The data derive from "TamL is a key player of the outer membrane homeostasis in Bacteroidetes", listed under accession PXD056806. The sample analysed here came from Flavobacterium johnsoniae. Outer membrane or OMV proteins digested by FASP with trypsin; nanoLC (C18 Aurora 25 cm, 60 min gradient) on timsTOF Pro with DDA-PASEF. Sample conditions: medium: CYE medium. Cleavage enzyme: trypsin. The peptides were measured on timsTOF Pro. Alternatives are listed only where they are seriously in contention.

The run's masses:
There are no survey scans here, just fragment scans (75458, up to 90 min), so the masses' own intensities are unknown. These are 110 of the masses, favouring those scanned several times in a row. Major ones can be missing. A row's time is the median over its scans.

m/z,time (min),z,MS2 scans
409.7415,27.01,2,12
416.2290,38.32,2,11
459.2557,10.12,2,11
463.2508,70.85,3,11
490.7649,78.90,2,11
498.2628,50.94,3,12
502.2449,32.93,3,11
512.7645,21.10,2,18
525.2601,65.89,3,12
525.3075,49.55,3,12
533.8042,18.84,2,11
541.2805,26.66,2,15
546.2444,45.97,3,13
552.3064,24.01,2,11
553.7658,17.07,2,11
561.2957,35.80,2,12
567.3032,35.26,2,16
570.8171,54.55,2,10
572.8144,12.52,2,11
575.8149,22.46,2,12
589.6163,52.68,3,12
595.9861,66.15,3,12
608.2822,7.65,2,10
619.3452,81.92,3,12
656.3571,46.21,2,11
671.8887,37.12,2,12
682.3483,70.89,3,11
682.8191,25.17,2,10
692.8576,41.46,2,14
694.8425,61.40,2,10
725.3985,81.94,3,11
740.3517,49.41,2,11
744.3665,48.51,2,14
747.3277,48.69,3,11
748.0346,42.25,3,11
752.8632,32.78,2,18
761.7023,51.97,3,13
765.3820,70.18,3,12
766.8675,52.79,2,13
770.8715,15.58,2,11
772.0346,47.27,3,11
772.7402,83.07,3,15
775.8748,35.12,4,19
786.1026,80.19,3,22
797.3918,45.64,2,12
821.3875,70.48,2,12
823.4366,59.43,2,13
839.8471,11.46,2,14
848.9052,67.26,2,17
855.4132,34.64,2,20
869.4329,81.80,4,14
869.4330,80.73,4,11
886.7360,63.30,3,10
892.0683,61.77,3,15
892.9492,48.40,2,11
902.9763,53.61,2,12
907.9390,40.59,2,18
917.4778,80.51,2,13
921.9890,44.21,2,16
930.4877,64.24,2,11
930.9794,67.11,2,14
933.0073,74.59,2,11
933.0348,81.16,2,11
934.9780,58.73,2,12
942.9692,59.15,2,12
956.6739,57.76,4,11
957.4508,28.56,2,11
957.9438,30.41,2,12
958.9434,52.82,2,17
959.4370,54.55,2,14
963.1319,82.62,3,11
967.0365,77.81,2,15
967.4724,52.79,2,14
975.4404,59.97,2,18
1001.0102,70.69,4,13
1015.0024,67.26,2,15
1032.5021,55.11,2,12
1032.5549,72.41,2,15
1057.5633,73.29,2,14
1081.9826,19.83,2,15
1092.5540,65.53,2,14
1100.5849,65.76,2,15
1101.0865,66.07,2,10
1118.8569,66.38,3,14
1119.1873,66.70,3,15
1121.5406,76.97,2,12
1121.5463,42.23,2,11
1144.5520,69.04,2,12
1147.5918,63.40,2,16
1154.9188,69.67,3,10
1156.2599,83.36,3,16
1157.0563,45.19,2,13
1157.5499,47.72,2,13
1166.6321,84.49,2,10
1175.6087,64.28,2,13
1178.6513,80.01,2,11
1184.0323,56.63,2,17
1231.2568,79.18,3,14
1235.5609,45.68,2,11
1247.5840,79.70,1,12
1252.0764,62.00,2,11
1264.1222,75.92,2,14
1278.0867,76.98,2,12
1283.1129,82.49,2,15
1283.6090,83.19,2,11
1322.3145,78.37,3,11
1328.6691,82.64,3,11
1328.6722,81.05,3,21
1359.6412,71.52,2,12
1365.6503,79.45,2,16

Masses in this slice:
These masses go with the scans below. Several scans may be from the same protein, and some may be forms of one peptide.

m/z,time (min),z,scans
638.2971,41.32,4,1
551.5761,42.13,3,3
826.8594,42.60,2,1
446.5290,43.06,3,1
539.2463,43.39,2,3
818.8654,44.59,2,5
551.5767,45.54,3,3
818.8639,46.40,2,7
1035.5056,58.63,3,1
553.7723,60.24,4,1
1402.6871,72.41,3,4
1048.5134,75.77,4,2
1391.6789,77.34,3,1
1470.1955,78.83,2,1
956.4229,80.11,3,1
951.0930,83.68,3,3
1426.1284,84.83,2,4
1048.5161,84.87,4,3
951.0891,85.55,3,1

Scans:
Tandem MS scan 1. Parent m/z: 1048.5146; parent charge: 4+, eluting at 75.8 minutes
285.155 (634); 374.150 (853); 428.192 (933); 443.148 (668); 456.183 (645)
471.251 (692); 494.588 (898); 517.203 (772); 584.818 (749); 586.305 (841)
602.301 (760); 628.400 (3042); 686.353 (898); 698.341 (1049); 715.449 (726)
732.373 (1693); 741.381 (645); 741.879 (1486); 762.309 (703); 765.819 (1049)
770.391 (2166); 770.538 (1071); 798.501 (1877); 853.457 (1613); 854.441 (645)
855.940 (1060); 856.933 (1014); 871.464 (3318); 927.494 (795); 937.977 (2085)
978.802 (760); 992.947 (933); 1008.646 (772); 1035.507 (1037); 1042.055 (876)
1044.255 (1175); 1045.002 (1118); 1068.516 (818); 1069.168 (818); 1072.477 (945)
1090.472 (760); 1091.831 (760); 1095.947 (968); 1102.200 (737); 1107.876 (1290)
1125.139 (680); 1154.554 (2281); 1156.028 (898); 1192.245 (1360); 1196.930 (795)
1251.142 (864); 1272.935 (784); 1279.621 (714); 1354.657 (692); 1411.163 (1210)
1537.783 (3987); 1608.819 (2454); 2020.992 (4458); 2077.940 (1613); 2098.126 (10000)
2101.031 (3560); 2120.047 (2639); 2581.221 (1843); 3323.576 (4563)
Ions assigned: 628.40 -> y6, 584.82 -> y11^2, 741.38 -> y14^2 +PN[Deamidated]T, 494.59 -> y14^3, 855.94 -> y17^2 +TAG, 2020.99 -> y19 +FY, 2120.05 -> y20 +V, 1411.16 -> y26^2, 978.80 -> y27^3 +L, 285.16 -> b3 +NGL, 471.25 -> b5 +VS, 602.30 -> b6 +M, 871.46 -> b9 +LGV, 732.37 -> y14-18^2, 698.34 -> b7-17, 853.46 -> b9-18, 854.44 -> b9-17, 1044.26 -> parent-17^4
Peptide: NGLVSMLGVTNGNLNQSNEEVFYTAGPN[Deamidated]TNTTHSPSILAK (30%); alternatively NGLVSMLGVTN[Deamidated]GNLNQSNEEVFYTAGPNTNTTHSPSILAK (20%); alternatively NGLVSMLGVTNGNLN[Deamidated]QSNEEVFYTAGPNTNTTHSPSILAK (10%); alternatively NGLVSMLGVTNGNLNQSN[Deamidated]EEVFYTAGPNTNTTHSPSILAK (5%)
Source protein: Porin (Fjoh_1779, A5FJ03), if the peptide is right

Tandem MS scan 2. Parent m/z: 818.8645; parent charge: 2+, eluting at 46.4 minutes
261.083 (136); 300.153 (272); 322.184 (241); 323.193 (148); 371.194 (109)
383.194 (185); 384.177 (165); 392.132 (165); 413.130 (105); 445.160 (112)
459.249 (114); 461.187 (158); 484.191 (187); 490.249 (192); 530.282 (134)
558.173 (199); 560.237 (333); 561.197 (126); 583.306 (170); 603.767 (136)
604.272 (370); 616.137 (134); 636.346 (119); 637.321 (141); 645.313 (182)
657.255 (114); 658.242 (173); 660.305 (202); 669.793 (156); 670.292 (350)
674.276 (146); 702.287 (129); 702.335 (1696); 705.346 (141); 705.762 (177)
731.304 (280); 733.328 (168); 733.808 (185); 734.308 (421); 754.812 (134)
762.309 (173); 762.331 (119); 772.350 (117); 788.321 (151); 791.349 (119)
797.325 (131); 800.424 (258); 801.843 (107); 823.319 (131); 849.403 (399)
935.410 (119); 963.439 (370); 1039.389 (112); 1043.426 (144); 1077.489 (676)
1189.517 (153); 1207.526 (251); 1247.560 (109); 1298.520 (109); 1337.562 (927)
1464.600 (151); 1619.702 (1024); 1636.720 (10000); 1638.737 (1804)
Ions assigned: 322.18 -> y2 +FR, 459.25 -> y3 +H, 530.28 -> y4 +A, 645.31 -> y5 +D, 702.34 -> y6 +G, 849.40 -> y7 +F, 963.44 -> y8 +N, 1077.49 -> y9 +N, 603.77 -> y10^2 +E, 1337.56 -> y11 +M, 733.81 -> y12^2 +Q[Deamidated], 762.33 -> y13^2 +G, 300.15 -> b3 +IGQ[Deamidated], 560.24 -> b5 +ME, 674.28 -> b6 +N, 788.32 -> b7 +N, 935.41 -> b8 +F, 1189.52 -> y10-17, 657.26 -> b6-17, 1298.52 -> b12-17, 1636.72 -> parent
Peptide: IGQ[Deamidated]MENNFGDAHFR (98%)
Source protein: Porin (Fjoh_1779, A5FJ03)

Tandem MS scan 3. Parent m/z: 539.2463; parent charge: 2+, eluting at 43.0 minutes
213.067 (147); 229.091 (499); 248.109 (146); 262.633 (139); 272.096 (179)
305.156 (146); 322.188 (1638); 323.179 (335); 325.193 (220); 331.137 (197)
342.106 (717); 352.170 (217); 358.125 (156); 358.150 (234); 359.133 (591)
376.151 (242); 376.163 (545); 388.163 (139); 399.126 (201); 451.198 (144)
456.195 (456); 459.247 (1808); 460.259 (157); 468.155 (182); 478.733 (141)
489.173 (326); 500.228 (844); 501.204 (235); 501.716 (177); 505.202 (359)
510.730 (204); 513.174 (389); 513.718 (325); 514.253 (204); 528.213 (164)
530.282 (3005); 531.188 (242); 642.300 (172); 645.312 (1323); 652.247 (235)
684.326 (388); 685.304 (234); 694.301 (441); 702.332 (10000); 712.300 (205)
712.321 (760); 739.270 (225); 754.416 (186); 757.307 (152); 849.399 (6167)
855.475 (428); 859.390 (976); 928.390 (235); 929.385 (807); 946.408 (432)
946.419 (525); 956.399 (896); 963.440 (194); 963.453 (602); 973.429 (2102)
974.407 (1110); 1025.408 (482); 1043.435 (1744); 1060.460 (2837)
Against scan 2, the neutral mass is about 559.24 Da lighter. The peaks in common include scan 2's y2, y3, y4, y5, y6, y7 and y8. Shifted by that mass: scan 2's b7 to 229.09 (b2 here).
Ions assigned: 322.19 -> y2 +FR, 459.25 -> y3 +H, 530.28 -> y4 +A, 645.31 -> y5 +D, 702.33 -> y6 +G, 849.40 -> y7 +F, 963.44 -> y8 +N, 229.09 -> b2 +NN, 376.16 -> b3 +F, 305.16 -> y2-17, 684.33 -> y6-18, 685.30 -> y6-17, 946.42 -> y8-17, 358.15 -> b3-18, 359.13 -> b3-17, 531.19 -> b5-17, 739.27 -> b7-17
Peptide: NNFGDAHFR (99%)
Source protein: Porin (Fjoh_1779, A5FJ03)

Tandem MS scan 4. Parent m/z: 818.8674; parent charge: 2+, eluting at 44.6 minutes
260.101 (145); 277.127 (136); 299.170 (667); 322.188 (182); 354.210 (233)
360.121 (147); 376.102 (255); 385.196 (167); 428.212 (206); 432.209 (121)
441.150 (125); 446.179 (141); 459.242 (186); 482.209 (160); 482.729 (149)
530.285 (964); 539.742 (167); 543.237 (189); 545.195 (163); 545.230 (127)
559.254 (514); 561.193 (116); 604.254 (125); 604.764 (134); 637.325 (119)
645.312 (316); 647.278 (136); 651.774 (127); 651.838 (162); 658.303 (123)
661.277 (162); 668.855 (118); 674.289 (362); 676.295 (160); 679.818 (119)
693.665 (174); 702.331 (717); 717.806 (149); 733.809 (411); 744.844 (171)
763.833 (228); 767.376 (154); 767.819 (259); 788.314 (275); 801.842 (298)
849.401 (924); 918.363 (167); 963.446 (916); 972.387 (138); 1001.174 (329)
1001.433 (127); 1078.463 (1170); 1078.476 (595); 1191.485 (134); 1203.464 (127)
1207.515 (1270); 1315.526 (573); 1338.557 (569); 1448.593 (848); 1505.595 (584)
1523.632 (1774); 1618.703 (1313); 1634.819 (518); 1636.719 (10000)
The same precursor as scan 2, but 2 min earlier. A modification may sit on another residue here, which would move the fragments between the two sites. The peaks in common include that scan's y2, y3, y4, y5, y6, y7, y8 and y12^2.
Ions assigned: 322.19 -> y2 +FR, 459.24 -> y3 +H, 530.29 -> y4 +A, 645.31 -> y5 +D, 702.33 -> y6 +G, 849.40 -> y7 +F, 963.45 -> y8 +N, 1078.48 -> y9 +N[Deamidated], 539.74 -> y9^2, 1207.52 -> y10 +E, 604.25 -> y10^2, 1338.56 -> y11 +M, 733.81 -> y12^2 +Q, 1523.63 -> y13 +G, 299.17 -> b3 +IGQ, 559.25 -> b5 +ME, 674.29 -> b6 +N[Deamidated], 788.31 -> b7 +N, 1315.53 -> b12, 661.28 -> y11-17^2, 1448.59 -> y12-18, 918.36 -> b8-17, 1636.72 -> parent
Peptide: IGQMEN[Deamidated]NFGDAHFR (99%)
Source protein: Porin (Fjoh_1779, A5FJ03)

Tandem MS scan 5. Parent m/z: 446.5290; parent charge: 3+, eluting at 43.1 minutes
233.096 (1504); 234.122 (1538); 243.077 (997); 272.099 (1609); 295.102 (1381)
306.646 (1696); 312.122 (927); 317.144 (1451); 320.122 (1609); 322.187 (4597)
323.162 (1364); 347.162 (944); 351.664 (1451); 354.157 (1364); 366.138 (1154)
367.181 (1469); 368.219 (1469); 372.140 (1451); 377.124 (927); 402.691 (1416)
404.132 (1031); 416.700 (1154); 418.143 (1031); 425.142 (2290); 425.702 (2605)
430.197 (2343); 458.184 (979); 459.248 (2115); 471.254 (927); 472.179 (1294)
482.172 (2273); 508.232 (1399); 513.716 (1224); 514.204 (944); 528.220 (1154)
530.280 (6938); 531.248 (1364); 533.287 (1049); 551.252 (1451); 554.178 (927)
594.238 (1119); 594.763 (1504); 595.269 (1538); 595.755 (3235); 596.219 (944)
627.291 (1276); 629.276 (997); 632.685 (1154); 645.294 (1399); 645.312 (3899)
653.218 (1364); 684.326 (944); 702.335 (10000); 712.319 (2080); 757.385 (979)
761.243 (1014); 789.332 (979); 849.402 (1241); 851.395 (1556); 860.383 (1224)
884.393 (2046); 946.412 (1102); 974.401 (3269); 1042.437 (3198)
Relative to scan 3, this peptide measures about 260.09 Da heavier. Shared peaks include that scan's y2, y3, y4, y5, y6 and y7.
Ions assigned: 322.19 -> y2 +FR, 459.25 -> y3 +H, 530.28 -> y4 +A, 645.31 -> y5 +D, 323.16 -> y5^2, 702.34 -> y6 +G, 351.66 -> y6^2, 849.40 -> y7 +F, 627.29 -> y5-18, 684.33 -> y6-18, 946.41 -> y8-17, 594.76 -> y10-18^2, 243.08 -> b2-18, 233.10 -> a2, 595.27 -> y10-18^2+i
Peptide: MENNFGDAHFR (99%)
Source protein: Porin (Fjoh_1779, A5FJ03)

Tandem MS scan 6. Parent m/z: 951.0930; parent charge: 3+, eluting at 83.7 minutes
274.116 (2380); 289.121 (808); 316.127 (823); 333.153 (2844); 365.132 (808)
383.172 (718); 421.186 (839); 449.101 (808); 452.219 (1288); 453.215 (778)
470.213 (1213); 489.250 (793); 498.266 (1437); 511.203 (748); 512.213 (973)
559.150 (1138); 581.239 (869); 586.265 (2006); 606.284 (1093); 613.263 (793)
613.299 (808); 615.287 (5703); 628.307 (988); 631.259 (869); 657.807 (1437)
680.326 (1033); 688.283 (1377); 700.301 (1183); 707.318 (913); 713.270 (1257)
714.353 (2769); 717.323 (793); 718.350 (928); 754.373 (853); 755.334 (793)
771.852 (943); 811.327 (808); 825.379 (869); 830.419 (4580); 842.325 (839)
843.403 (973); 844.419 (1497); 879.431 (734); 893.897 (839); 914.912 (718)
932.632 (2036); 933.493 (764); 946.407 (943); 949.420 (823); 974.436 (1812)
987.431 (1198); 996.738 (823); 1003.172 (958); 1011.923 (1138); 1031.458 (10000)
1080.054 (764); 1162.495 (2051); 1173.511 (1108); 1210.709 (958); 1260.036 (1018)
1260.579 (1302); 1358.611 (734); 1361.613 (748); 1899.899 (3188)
Ions assigned: 452.22 -> y3 +YNR, 615.29 -> y4 +Y, 714.35 -> y5 +V, 843.40 -> y6 +E, 974.44 -> y7 +M, 1031.46 -> y8 +G, 1162.50 -> y9 +M, 1260.04 -> y21^2, 333.15 -> b3 +NAF, 489.25 -> b5 +VG, 717.32 -> b7 +NN, 830.42 -> b8 +I, 1358.61 -> b12, 825.38 -> y6-18, 688.28 -> y11-17^2, 1173.51 -> y19-17^2, 316.13 -> b3-17, 586.27 -> b6-17, 700.30 -> b7-17
Peptide: NAFVGNNIMYSFTTEMGMEVYYNR (99%)
Source protein: Porin (Fjoh_1779, A5FJ03)

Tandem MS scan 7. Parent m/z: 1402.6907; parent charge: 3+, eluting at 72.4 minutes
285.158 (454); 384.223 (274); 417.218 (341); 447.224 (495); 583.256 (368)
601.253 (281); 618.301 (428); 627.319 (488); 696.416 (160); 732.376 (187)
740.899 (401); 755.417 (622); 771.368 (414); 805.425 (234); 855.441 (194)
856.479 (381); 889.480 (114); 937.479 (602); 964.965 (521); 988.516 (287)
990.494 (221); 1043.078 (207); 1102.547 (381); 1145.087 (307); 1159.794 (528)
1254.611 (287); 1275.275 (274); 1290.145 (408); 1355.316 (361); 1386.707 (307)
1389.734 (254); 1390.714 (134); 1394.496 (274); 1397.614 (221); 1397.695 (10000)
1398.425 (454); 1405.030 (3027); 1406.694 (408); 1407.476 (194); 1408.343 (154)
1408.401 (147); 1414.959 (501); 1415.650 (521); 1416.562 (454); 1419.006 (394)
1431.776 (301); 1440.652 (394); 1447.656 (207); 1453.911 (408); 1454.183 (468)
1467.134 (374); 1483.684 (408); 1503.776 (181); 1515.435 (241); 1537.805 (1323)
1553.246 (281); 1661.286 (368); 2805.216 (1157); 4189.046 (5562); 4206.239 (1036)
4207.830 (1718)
Ions assigned: 740.90 -> y14^2, 1537.81 -> y15 +G, 855.44 -> y17^2 +TA, 285.16 -> b3 +NGL, 384.22 -> b4 +V, 618.30 -> b6 +SM[Oxidation], 988.52 -> b10, 1102.55 -> b11 +N, 1386.71 -> b14 +GNL, 732.38 -> y14-17^2, 771.37 -> b8-17
Peptide: NGLVSM[Oxidation]LGVTNGNLNQSNEEVFYTAGPNTNTTHSPSILAK (60%)
Source protein: Porin (Fjoh_1779, A5FJ03), if the peptide is right

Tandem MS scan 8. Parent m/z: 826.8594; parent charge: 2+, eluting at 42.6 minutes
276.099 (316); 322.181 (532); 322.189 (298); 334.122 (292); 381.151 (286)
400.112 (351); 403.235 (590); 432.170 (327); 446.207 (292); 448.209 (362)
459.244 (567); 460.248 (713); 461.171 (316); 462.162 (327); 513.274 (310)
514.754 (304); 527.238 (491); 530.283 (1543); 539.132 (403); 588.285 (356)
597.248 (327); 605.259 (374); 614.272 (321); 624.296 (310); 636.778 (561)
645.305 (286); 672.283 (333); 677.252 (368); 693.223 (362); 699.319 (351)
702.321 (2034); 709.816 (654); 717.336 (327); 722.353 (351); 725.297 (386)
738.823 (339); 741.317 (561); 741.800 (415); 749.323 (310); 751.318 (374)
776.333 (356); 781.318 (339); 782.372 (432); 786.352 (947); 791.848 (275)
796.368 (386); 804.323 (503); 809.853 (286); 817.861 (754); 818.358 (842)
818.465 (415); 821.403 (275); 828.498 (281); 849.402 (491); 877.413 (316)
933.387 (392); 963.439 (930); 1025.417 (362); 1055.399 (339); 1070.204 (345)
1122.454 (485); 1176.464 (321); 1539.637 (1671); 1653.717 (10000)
Compared with scan 4, this peptide measures about 15.98 Da heavier. Recurring here: scan 4's y2, y3, y4, y5, y6, y7 and y8. Shifted by that mass, divided by the ion's charge: scan 4's y12^2 to 741.80, y13 to 1539.64.
Ions assigned: 322.19 -> y2 +FR, 459.24 -> y3 +H, 530.28 -> y4 +A, 645.31 -> y5 +D, 702.32 -> y6 +G, 849.40 -> y7 +F, 963.44 -> y8 +N, 741.80 -> y12^2, 1539.64 -> y13 +G, 446.21 -> b4, 804.32 -> b7 +EN[Deamidated]N, 933.39 -> b8-18, 1176.46 -> b11-18, 817.86 -> parent-18^2, 818.36 -> parent-17^2, 381.15 -> int(GDAH), 462.16 -> int(GQM[Oxidation]E)
Peptide: IGQM[Oxidation]EN[Deamidated]NFGDAHFR (85%); alternatively IGQ[Deamidated]M[Oxidation]ENNFGDAHFR (5%)
Source protein: Porin (Fjoh_1779, A5FJ03)

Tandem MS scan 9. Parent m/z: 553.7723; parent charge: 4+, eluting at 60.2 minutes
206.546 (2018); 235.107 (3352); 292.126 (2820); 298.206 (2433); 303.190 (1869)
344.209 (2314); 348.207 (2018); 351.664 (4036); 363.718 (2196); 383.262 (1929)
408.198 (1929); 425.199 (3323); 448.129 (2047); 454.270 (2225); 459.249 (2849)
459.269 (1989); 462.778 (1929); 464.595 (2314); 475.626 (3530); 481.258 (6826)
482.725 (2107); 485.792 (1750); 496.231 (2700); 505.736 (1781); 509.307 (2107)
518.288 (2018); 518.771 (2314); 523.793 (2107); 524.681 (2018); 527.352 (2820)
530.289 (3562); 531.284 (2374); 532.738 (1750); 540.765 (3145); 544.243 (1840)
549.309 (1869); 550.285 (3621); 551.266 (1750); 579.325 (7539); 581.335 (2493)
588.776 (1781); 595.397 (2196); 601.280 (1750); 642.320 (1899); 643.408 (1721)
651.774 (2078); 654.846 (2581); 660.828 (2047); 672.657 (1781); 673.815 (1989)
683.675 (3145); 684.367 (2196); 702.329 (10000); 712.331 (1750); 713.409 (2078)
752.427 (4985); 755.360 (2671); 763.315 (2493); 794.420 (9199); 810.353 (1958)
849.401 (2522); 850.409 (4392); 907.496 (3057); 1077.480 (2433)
Compared with scan 5, this peptide measures about 874.49 Da heavier. Shared peaks include scan 5's y3, y4, y6, y6^2 and y7.
Ions assigned: 459.25 -> y3 +HFR, 530.29 -> y4 +A, 702.33 -> y6 +GD, 351.66 -> y6^2, 849.40 -> y7 +F, 425.20 -> y7^2, 1077.48 -> y9 +NN, 683.68 -> y18^3, 235.11 -> b2 +YA, 673.82 -> b12-17^2
Peptide: YATIKIGQMENNFGDAHFR (90%)
Source protein: Porin (Fjoh_1779, A5FJ03)

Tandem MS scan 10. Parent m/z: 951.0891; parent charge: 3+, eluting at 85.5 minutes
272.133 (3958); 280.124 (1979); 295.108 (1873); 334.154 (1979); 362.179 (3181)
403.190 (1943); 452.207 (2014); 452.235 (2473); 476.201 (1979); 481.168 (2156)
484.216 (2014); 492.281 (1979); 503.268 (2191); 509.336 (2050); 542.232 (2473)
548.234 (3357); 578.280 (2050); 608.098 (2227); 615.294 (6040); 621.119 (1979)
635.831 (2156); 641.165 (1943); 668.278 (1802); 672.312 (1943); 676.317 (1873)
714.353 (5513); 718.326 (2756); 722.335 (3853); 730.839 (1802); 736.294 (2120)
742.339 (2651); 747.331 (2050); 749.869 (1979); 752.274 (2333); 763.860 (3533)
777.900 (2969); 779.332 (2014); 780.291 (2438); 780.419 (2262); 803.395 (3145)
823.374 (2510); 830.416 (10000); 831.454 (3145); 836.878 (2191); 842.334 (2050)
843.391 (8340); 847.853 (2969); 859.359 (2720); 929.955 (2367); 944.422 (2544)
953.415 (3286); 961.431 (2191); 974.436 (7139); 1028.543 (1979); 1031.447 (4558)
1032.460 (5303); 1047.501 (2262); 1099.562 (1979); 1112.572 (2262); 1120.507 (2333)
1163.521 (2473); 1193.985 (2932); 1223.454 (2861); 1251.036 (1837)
The same precursor as scan 6, but 2 min later. Shared peaks include that scan's b8, y4, y5, y6, y7 and y8.
Ions assigned: 615.29 -> y4, 714.35 -> y5 +V, 843.39 -> y6 +E, 974.44 -> y7 +M, 1031.45 -> y8 +G, 747.33 -> y12^2, 830.42 -> b8, 272.13 -> y2-17, 1251.04 -> y21-18^2, 944.42 -> b9-17, 1032.46 -> y8+i
Peptide: NAFVGNNIMYSFTTEMGMEVYYNR (90%)
Source protein: Porin (Fjoh_1779, A5FJ03)

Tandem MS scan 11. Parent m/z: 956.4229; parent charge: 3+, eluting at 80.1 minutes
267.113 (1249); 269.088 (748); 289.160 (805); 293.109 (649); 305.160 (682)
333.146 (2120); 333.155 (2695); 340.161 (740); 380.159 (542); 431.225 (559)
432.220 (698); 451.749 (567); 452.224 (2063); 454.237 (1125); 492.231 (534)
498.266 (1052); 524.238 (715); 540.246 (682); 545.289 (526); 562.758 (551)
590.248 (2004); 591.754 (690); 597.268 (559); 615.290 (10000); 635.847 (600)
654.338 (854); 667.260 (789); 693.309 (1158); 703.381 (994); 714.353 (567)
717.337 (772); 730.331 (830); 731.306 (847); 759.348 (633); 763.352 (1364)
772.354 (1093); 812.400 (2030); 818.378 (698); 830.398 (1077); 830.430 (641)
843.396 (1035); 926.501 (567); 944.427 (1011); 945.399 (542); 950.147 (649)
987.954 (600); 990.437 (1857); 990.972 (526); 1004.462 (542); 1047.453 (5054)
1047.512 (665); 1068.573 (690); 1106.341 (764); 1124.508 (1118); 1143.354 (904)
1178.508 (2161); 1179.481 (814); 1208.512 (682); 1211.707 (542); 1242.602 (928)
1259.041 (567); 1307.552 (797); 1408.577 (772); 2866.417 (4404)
Against scan 6, the neutral mass is about 15.99 Da heavier. The peaks in common include that scan's b3, b7, b8, y3, y4, y5 and y6. Moved by the same mass: scan 6's y7 to 990.44, y8 to 1047.45, y9 to 1178.51.
Ions assigned: 289.16 -> y2 +NR, 452.22 -> y3 +Y, 615.29 -> y4 +Y, 714.35 -> y5 +V, 843.40 -> y6 +E, 990.44 -> y7 +M[Oxidation], 1047.45 -> y8 +G, 524.24 -> y8^2, 1178.51 -> y9 +M, 1307.55 -> y10 +E, 1408.58 -> y11 +T, 333.16 -> b3 +NAF, 432.22 -> b4 +V, 717.34 -> b7 +GNN, 830.43 -> b8 +I, 1124.51 -> b10 +MY, 492.23 -> y8-64^2, 945.40 -> y15-17^2, 1259.04 -> y21-18^2, 812.40 -> b8-18, 944.43 -> b9-17, 305.16 -> a3, 540.25 -> int(VYYN)
Peptide: NAFVGNNIMYSFTTEMGM[Oxidation]EVYYNR (99%)
Source protein: Porin (Fjoh_1779, A5FJ03)

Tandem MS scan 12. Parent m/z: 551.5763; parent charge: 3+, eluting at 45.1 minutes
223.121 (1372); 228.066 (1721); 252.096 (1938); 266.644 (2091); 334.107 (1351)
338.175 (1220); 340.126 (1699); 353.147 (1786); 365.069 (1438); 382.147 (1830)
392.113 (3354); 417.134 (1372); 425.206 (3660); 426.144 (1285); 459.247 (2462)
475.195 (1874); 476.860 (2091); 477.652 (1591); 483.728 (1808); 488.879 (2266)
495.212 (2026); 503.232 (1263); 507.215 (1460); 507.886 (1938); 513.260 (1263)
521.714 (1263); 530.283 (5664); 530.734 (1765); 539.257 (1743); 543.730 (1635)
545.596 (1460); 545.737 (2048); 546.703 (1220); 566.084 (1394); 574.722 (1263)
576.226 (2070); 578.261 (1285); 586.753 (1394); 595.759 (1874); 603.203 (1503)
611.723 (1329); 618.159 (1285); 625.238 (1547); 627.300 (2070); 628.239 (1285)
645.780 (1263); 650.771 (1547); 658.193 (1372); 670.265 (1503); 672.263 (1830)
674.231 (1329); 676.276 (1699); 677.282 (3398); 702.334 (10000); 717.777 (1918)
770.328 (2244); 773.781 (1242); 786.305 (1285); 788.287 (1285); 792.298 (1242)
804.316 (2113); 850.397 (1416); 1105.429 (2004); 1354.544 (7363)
Same neutral mass as scan 8, in a different charge state, but 3 min later. A modification may sit on another residue here, which would move the fragments between the two sites. Recurring here: scan 8's b7, y3, y4 and y6.
Ions assigned: 459.25 -> y3 +HFR, 530.28 -> y4 +A, 702.33 -> y6 +GD, 425.21 -> y7^2 +F, 539.26 -> y9^2 +NN, 677.28 -> y11^2 +M[Oxidation]E, 770.33 -> y13^2 +GQ[Deamidated], 576.23 -> b5, 804.32 -> b7 +NN, 513.26 -> y4-17, 627.30 -> y5-18, 530.73 -> y9-17^2, 672.26 -> b6-18, 786.31 -> b7-18, 1105.43 -> b10-18, 334.11 -> int(GQ[Deamidated]M[Oxidation])
Peptide: IGQ[Deamidated]M[Oxidation]ENNFGDAHFR (70%); alternatively IGQM[Oxidation]ENN[Deamidated]FGDAHFR (15%); alternatively IGQM[Oxidation]EN[Deamidated]NFGDAHFR (5%)
Source protein: Porin (Fjoh_1779, A5FJ03)

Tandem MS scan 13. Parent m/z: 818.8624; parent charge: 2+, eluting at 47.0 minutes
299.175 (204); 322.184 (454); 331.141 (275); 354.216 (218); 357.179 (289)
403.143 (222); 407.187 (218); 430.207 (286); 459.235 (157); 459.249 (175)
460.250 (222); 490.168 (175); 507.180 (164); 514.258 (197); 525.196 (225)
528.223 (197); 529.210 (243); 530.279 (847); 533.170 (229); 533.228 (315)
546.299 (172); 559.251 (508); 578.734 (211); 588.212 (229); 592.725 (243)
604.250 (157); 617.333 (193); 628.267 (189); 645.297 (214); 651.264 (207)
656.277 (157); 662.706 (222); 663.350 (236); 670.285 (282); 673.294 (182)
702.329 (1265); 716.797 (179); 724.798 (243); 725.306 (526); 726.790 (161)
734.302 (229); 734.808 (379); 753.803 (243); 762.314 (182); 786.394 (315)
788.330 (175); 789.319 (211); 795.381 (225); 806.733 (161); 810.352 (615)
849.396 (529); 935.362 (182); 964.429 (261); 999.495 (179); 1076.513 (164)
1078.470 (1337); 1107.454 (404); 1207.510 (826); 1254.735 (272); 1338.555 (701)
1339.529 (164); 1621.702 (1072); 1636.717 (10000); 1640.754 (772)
The same precursor as scan 2. A modification may sit on another residue here, which would move the fragments between the two sites. The peaks in common include scan 2's b7, y2, y3, y4, y6, y7 and y13^2.
Ions assigned: 322.18 -> y2 +FR, 459.25 -> y3 +H, 530.28 -> y4 +A, 702.33 -> y6 +GD, 849.40 -> y7 +F, 964.43 -> y8 +N[Deamidated], 1078.47 -> y9 +N, 1207.51 -> y10 +E, 604.25 -> y10^2, 1338.56 -> y11 +M, 762.31 -> y13^2 +GQ, 299.18 -> b3 +IGQ, 430.21 -> b4 +M, 559.25 -> b5 +E, 673.29 -> b6 +N, 788.33 -> b7 +N[Deamidated], 1107.45 -> b10 +FGD, 724.80 -> y12-18^2, 725.31 -> y12-17^2, 753.80 -> y13-17^2, 656.28 -> b6-17, 645.30 -> a6, 810.35 -> parent-17^2, 1636.72 -> parent
Peptide: IGQMENN[Deamidated]FGDAHFR (99%)
Source protein: Porin (Fjoh_1779, A5FJ03)

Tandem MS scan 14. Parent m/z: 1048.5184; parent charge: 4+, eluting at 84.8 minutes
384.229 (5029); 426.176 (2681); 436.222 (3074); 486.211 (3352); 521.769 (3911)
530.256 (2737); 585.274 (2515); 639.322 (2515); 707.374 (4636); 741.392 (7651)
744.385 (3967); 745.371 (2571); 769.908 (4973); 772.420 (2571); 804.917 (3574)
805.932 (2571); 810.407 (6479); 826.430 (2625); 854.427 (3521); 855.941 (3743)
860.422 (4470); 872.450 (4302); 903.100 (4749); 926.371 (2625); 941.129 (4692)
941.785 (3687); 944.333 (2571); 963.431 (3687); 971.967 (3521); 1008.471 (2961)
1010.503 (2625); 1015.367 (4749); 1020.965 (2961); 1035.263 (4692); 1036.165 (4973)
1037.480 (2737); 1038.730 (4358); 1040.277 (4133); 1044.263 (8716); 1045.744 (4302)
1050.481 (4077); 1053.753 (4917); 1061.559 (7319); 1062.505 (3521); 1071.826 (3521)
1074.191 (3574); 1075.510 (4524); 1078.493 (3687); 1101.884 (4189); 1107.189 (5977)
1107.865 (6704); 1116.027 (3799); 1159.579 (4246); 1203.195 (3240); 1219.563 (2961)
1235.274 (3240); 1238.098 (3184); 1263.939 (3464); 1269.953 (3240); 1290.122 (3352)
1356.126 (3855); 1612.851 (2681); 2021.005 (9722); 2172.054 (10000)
Ions assigned: 741.39 -> y14^2, 769.91 -> y15^2 +G, 855.94 -> y17^2 +TA, 2021.01 -> y19 +FY, 707.37 -> y20^3 +V, 1290.12 -> y24^2, 860.42 -> y24^3, 903.10 -> y25^3 +Q, 941.13 -> y26^3 +N, 1159.58 -> y33^3, 1269.95 -> y36^3 +SML, 384.23 -> b4, 772.42 -> b8, 1612.85 -> b16, 1238.10 -> y23-17^2, 585.27 -> b6-17, 1044.26 -> parent-17^4
Peptide: NGLVSMLGVTNGNLNQSNEEVFYTAGPN[Deamidated]TNTTHSPSILAK (40%); alternatively NGLVSMLGVTNGNLNQSNEEVFYTAGPNTN[Deamidated]TTHSPSILAK (35%)
Source protein: Porin (Fjoh_1779, A5FJ03), if the peptide is right

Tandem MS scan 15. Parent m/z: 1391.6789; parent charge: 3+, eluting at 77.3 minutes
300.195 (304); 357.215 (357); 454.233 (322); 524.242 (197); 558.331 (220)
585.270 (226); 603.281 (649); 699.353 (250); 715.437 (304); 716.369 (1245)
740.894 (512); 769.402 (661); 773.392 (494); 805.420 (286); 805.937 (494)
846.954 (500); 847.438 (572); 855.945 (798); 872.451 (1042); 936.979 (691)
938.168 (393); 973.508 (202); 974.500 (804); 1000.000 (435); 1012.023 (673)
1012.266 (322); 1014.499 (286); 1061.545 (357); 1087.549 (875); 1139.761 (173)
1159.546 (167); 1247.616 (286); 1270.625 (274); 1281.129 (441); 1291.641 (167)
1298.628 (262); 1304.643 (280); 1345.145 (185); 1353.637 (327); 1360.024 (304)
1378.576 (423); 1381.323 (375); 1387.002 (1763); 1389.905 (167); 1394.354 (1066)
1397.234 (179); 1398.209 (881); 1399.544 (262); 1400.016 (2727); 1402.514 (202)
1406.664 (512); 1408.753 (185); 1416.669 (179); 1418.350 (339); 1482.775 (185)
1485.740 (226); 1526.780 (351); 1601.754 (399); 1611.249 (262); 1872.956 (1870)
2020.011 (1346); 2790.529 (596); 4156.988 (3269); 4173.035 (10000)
Ions assigned: -
Peptide: no reliable match

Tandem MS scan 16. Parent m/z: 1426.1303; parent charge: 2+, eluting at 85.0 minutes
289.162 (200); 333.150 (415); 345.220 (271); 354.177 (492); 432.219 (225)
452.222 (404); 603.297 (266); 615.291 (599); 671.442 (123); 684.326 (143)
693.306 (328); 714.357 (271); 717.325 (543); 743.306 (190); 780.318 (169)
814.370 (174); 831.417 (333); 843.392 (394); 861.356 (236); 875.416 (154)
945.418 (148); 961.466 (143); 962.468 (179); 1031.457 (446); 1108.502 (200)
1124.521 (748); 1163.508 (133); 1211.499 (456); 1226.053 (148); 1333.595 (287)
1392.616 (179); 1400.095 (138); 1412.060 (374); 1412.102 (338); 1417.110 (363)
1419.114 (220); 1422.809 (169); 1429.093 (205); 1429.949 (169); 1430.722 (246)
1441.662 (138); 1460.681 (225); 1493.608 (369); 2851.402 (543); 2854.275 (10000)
Same neutral mass as scan 10, in a different charge state. Recurring here: that scan's y4, y5, y6 and y8.
Ions assigned: 289.16 -> y2 +NR, 452.22 -> y3 +Y, 615.29 -> y4 +Y, 714.36 -> y5 +V, 843.39 -> y6 +E, 1031.46 -> y8 +GM, 1392.62 -> y11 +TEM, 1333.60 -> y22^2, 333.15 -> b3 +NAF, 432.22 -> b4 +V, 603.30 -> b6 +GN, 717.33 -> b7 +N, 961.47 -> b9 +IM, 1124.52 -> b10 +Y, 1441.66 -> b13-18, 1417.11 -> parent-18^2
Peptide: NAFVGNNIMYSFTTEMGMEVYYNR (99%)
Source protein: Porin (Fjoh_1779, A5FJ03)

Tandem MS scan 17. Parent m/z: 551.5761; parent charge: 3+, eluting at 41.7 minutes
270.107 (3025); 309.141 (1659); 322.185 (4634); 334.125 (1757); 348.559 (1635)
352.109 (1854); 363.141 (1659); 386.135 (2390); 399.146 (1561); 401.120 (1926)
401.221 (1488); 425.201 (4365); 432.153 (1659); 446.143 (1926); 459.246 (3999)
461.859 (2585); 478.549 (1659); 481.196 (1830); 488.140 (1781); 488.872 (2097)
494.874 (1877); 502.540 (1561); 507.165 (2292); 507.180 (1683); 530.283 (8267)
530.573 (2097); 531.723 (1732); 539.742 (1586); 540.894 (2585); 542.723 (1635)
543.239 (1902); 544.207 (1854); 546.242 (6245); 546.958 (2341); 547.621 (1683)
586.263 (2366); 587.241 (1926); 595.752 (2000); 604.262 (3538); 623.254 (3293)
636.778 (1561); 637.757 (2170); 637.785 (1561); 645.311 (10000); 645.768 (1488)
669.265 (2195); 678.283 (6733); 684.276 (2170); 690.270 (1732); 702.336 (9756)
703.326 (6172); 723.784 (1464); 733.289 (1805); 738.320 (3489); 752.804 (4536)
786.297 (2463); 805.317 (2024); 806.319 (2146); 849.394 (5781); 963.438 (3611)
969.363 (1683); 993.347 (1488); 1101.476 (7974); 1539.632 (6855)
Same neutral mass as scan 8, at another charge. Recurring here: scan 8's y2, y3, y4, y5, y6, y7, y8 and y13.
Ions assigned: 322.19 -> y2 +FR, 459.25 -> y3 +H, 530.28 -> y4 +A, 645.31 -> y5 +D, 702.34 -> y6 +G, 849.39 -> y7 +F, 425.20 -> y7^2, 963.44 -> y8 +N, 539.74 -> y9^2 +N[Deamidated], 604.26 -> y10^2 +E, 494.87 -> y12^3 +QM[Oxidation], 1539.63 -> y13 +G, 690.27 -> b6, 595.75 -> y10-17^2, 669.27 -> y11-17^2, 733.29 -> y12-17^2, 786.30 -> b7-18
Peptide: IGQM[Oxidation]EN[Deamidated]NFGDAHFR (95%)
Source protein: Porin (Fjoh_1779, A5FJ03)

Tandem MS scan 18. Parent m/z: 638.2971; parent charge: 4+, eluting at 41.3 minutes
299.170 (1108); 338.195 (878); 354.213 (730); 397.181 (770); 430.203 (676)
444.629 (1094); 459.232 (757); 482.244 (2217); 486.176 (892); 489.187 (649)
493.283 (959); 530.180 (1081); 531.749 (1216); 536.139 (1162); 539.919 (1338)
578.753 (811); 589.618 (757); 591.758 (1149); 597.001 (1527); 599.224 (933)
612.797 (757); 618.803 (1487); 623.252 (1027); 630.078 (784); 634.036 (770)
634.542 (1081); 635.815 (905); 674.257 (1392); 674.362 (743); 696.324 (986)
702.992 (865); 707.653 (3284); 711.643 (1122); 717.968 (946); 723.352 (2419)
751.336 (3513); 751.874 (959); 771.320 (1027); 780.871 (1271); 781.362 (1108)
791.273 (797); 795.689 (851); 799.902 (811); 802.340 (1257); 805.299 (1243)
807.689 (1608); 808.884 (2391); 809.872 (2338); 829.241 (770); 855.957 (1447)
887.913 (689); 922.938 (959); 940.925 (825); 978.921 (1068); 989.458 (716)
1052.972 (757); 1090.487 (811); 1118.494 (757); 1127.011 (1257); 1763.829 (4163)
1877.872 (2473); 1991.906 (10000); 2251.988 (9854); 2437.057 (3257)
Compared with scan 4, the neutral mass is about 913.44 Da heavier. Recurring here: that scan's b3. Shifted by that mass: that scan's y9 to 1991.91 (y18 here), y11 to 2251.99 (y20 here), y13 to 2437.06 (y22 here).
Ions assigned: 674.36 -> y6, 618.80 -> y11^2, 482.24 -> y13^3 +AH, 808.88 -> y15^2 +GD, 1763.83 -> y16 +F, 1877.87 -> y17 +N, 1991.91 -> y18 +N, 707.65 -> y19^3 +E, 2251.99 -> y20 +M, 751.34 -> y20^3, 2437.06 -> y22 +GQ, 299.17 -> b3 +IGQ, 430.20 -> b4 +M, 539.92 -> b14^3, 634.04 -> parent-17^4
Peptide: IGQMENNFGDAHFRGSDNGNTIR (99%)
Source protein: Porin (Fjoh_1779, A5FJ03)

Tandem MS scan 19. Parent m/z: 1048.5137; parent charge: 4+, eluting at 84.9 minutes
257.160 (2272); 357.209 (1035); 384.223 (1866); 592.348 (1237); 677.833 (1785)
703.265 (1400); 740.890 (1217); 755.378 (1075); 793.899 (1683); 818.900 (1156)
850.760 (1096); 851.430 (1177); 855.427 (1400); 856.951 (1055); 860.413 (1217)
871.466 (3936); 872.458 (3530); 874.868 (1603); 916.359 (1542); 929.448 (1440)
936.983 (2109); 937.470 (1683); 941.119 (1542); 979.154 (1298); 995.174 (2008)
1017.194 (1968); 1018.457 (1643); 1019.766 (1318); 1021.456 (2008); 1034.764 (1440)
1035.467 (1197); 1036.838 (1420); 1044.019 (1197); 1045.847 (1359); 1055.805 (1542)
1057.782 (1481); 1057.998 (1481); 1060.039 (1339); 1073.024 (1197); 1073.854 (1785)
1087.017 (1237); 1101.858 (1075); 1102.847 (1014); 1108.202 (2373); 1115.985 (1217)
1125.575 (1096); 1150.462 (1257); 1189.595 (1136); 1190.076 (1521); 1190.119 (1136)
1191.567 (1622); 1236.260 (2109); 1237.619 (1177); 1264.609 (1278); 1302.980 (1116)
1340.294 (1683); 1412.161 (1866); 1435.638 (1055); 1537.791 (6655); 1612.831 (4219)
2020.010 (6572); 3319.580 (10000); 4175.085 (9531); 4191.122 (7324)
Ions assigned: 740.89 -> y14^2, 1537.79 -> y15 +G, 936.98 -> y18^2 +YTA, 2020.01 -> y19 +F, 1060.04 -> y20^2 +V, 1073.85 -> y30^3, 1302.98 -> y37^3, 384.22 -> b4, 871.47 -> b9, 1237.62 -> y23-17^2, 755.38 -> b8-17, 257.16 -> a3, 1044.02 -> parent-18^4
Peptide: NGLVSMLGVTN[Deamidated]GNLNQSNEEVFYTAGPNTNTTHSPSILAK (20%); alternatively NGLVSMLGVTNGNLN[Deamidated]QSNEEVFYTAGPNTNTTHSPSILAK (10%); alternatively NGLVSMLGVTNGNLNQSN[Deamidated]EEVFYTAGPNTNTTHSPSILAK (5%); alternatively NGLVSMLGVTNGN[Deamidated]LNQSNEEVFYTAGPNTNTTHSPSILAK (5%)
Source protein: Porin (Fjoh_1779, A5FJ03), if the peptide is right

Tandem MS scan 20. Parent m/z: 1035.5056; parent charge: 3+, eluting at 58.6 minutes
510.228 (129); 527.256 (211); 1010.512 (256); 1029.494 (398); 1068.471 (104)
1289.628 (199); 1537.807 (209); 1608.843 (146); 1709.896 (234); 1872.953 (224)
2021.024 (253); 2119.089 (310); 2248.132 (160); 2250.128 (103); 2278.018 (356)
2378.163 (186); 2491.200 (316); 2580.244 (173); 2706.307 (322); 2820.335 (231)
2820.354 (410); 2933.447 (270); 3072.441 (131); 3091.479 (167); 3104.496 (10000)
Ions assigned: 1537.81 -> y15, 1608.84 -> y16 +A, 1709.90 -> y17 +T, 1872.95 -> y18 +Y, 1010.51 -> y19^2 +F, 2119.09 -> y20 +V, 2248.13 -> y21 +E, 2491.20 -> y23 +NE, 1289.63 -> y24^2 +S, 2706.31 -> y25 +Q, 2820.34 -> y26 +N, 2933.45 -> y27 +L, 527.26 -> b5, 510.23 -> b5-17, 1068.47 -> b10-17, 1029.49 -> parent-18^3, 3104.50 -> parent
Peptide: GNLNQSNEEVFYTAGPNTNTTHSPSILAK (90%)
Source protein: Porin (Fjoh_1779, A5FJ03)

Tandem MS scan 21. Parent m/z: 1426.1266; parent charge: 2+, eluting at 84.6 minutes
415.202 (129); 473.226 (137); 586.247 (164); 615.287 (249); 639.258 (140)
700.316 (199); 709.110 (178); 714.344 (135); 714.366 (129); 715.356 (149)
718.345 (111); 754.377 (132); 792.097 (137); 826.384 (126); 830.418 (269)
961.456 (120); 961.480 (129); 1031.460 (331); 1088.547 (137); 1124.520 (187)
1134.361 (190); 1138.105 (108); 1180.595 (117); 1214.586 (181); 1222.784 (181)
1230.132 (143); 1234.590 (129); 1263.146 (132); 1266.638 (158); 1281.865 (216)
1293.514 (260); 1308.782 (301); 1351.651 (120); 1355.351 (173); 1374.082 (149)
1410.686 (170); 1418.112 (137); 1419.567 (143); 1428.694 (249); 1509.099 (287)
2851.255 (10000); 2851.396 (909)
The same neutral mass as scan 10, in a different charge state. Shared peaks include scan 10's b8, y4, y5 and y8.
Ions assigned: 615.29 -> y4, 714.37 -> y5 +V, 1031.46 -> y8 +GME, 830.42 -> b8, 961.46 -> b9 +M, 1124.52 -> b10 +Y, 826.38 -> y6-17, 415.20 -> b4-17, 2851.26 -> parent
Peptide: NAFVGNNIMYSFTTEMGMEVYYNR (90%)
Source protein: Porin (Fjoh_1779, A5FJ03)

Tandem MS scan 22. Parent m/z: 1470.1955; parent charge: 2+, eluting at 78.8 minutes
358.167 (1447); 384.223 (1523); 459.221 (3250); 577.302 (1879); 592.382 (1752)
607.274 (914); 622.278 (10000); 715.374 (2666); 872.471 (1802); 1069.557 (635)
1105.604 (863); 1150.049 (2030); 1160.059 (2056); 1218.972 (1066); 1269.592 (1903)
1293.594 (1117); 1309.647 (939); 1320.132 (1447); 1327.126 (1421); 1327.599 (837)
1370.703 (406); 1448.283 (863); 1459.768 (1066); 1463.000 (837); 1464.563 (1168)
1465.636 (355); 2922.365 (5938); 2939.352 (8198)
Ions assigned: 358.17 -> y4, 459.22 -> y5 +T, 622.28 -> y6 +Y, 1327.60 -> y12, 384.22 -> b4, 715.37 -> b7 +SML, 1370.70 -> b14, 2939.35 -> parent
Peptide: NGLVSMLGVTNGNLNQSNEEVFYTAGPN (90%)
Source protein: Porin (Fjoh_1779, A5FJ03)

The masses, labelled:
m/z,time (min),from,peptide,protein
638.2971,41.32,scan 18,IGQMENNFGDAHFRGSDNGNTIR,Porin (A5FJ03)
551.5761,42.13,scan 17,IGQM[Oxidation]EN[Deamidated]NFGDAHFR,Porin (A5FJ03)
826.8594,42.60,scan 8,IGQM[Oxidation]EN[Deamidated]NFGDAHFR (site uncertain),Porin (A5FJ03)
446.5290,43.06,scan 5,MENNFGDAHFR,Porin (A5FJ03)
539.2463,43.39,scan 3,NNFGDAHFR,Porin (A5FJ03)
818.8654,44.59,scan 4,IGQMEN[Deamidated]NFGDAHFR,Porin (A5FJ03)
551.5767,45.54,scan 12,IGQ[Deamidated]M[Oxidation]ENNFGDAHFR (site uncertain),Porin (A5FJ03)
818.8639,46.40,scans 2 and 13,IGQMENN[Deamidated]FGDAHFR,Porin (A5FJ03)
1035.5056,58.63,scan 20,GNLNQSNEEVFYTAGPNTNTTHSPSILAK,Porin (A5FJ03)
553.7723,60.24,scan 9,YATIKIGQMENNFGDAHFR,Porin (A5FJ03)
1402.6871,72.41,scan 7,NGLVSM[Oxidation]LGVTNGNLNQSNEEVFYTAGPNTNTTHSPSILAK (uncertain),"Porin (A5FJ03), if the peptide is right"
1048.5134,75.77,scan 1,NGLVSMLGVTNGNLNQSNEEVFYTAGPN[Deamidated]TNTTHSPSILAK (only a guess),"Porin (A5FJ03), if the peptide is right"
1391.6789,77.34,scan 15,not assigned,-
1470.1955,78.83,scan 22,NGLVSMLGVTNGNLNQSNEEVFYTAGPN,Porin (A5FJ03)
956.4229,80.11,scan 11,NAFVGNNIMYSFTTEMGM[Oxidation]EVYYNR,Porin (A5FJ03)
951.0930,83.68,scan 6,NAFVGNNIMYSFTTEMGMEVYYNR,Porin (A5FJ03)
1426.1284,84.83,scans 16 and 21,NAFVGNNIMYSFTTEMGMEVYYNR,Porin (A5FJ03)
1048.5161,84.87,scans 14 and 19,NGLVSMLGVTNGNLNQSNEEVFYTAGPN[Deamidated]TNTTHSPSILAK (only a guess),"Porin (A5FJ03), if the peptide is right"
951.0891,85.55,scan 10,NAFVGNNIMYSFTTEMGMEVYYNR,Porin (A5FJ03)

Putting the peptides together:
- Scans 2, 3, 4, 5, 6, 8, 9, 10, 11, 12, 13, 16, 17, 18, 20, 21 and 22: 8 peptides of Porin (Fjoh_1779, A5FJ03). These scans cover residues 163-254 of its 483 residues. Scans 1, 7, 14 and 19 may belong here too.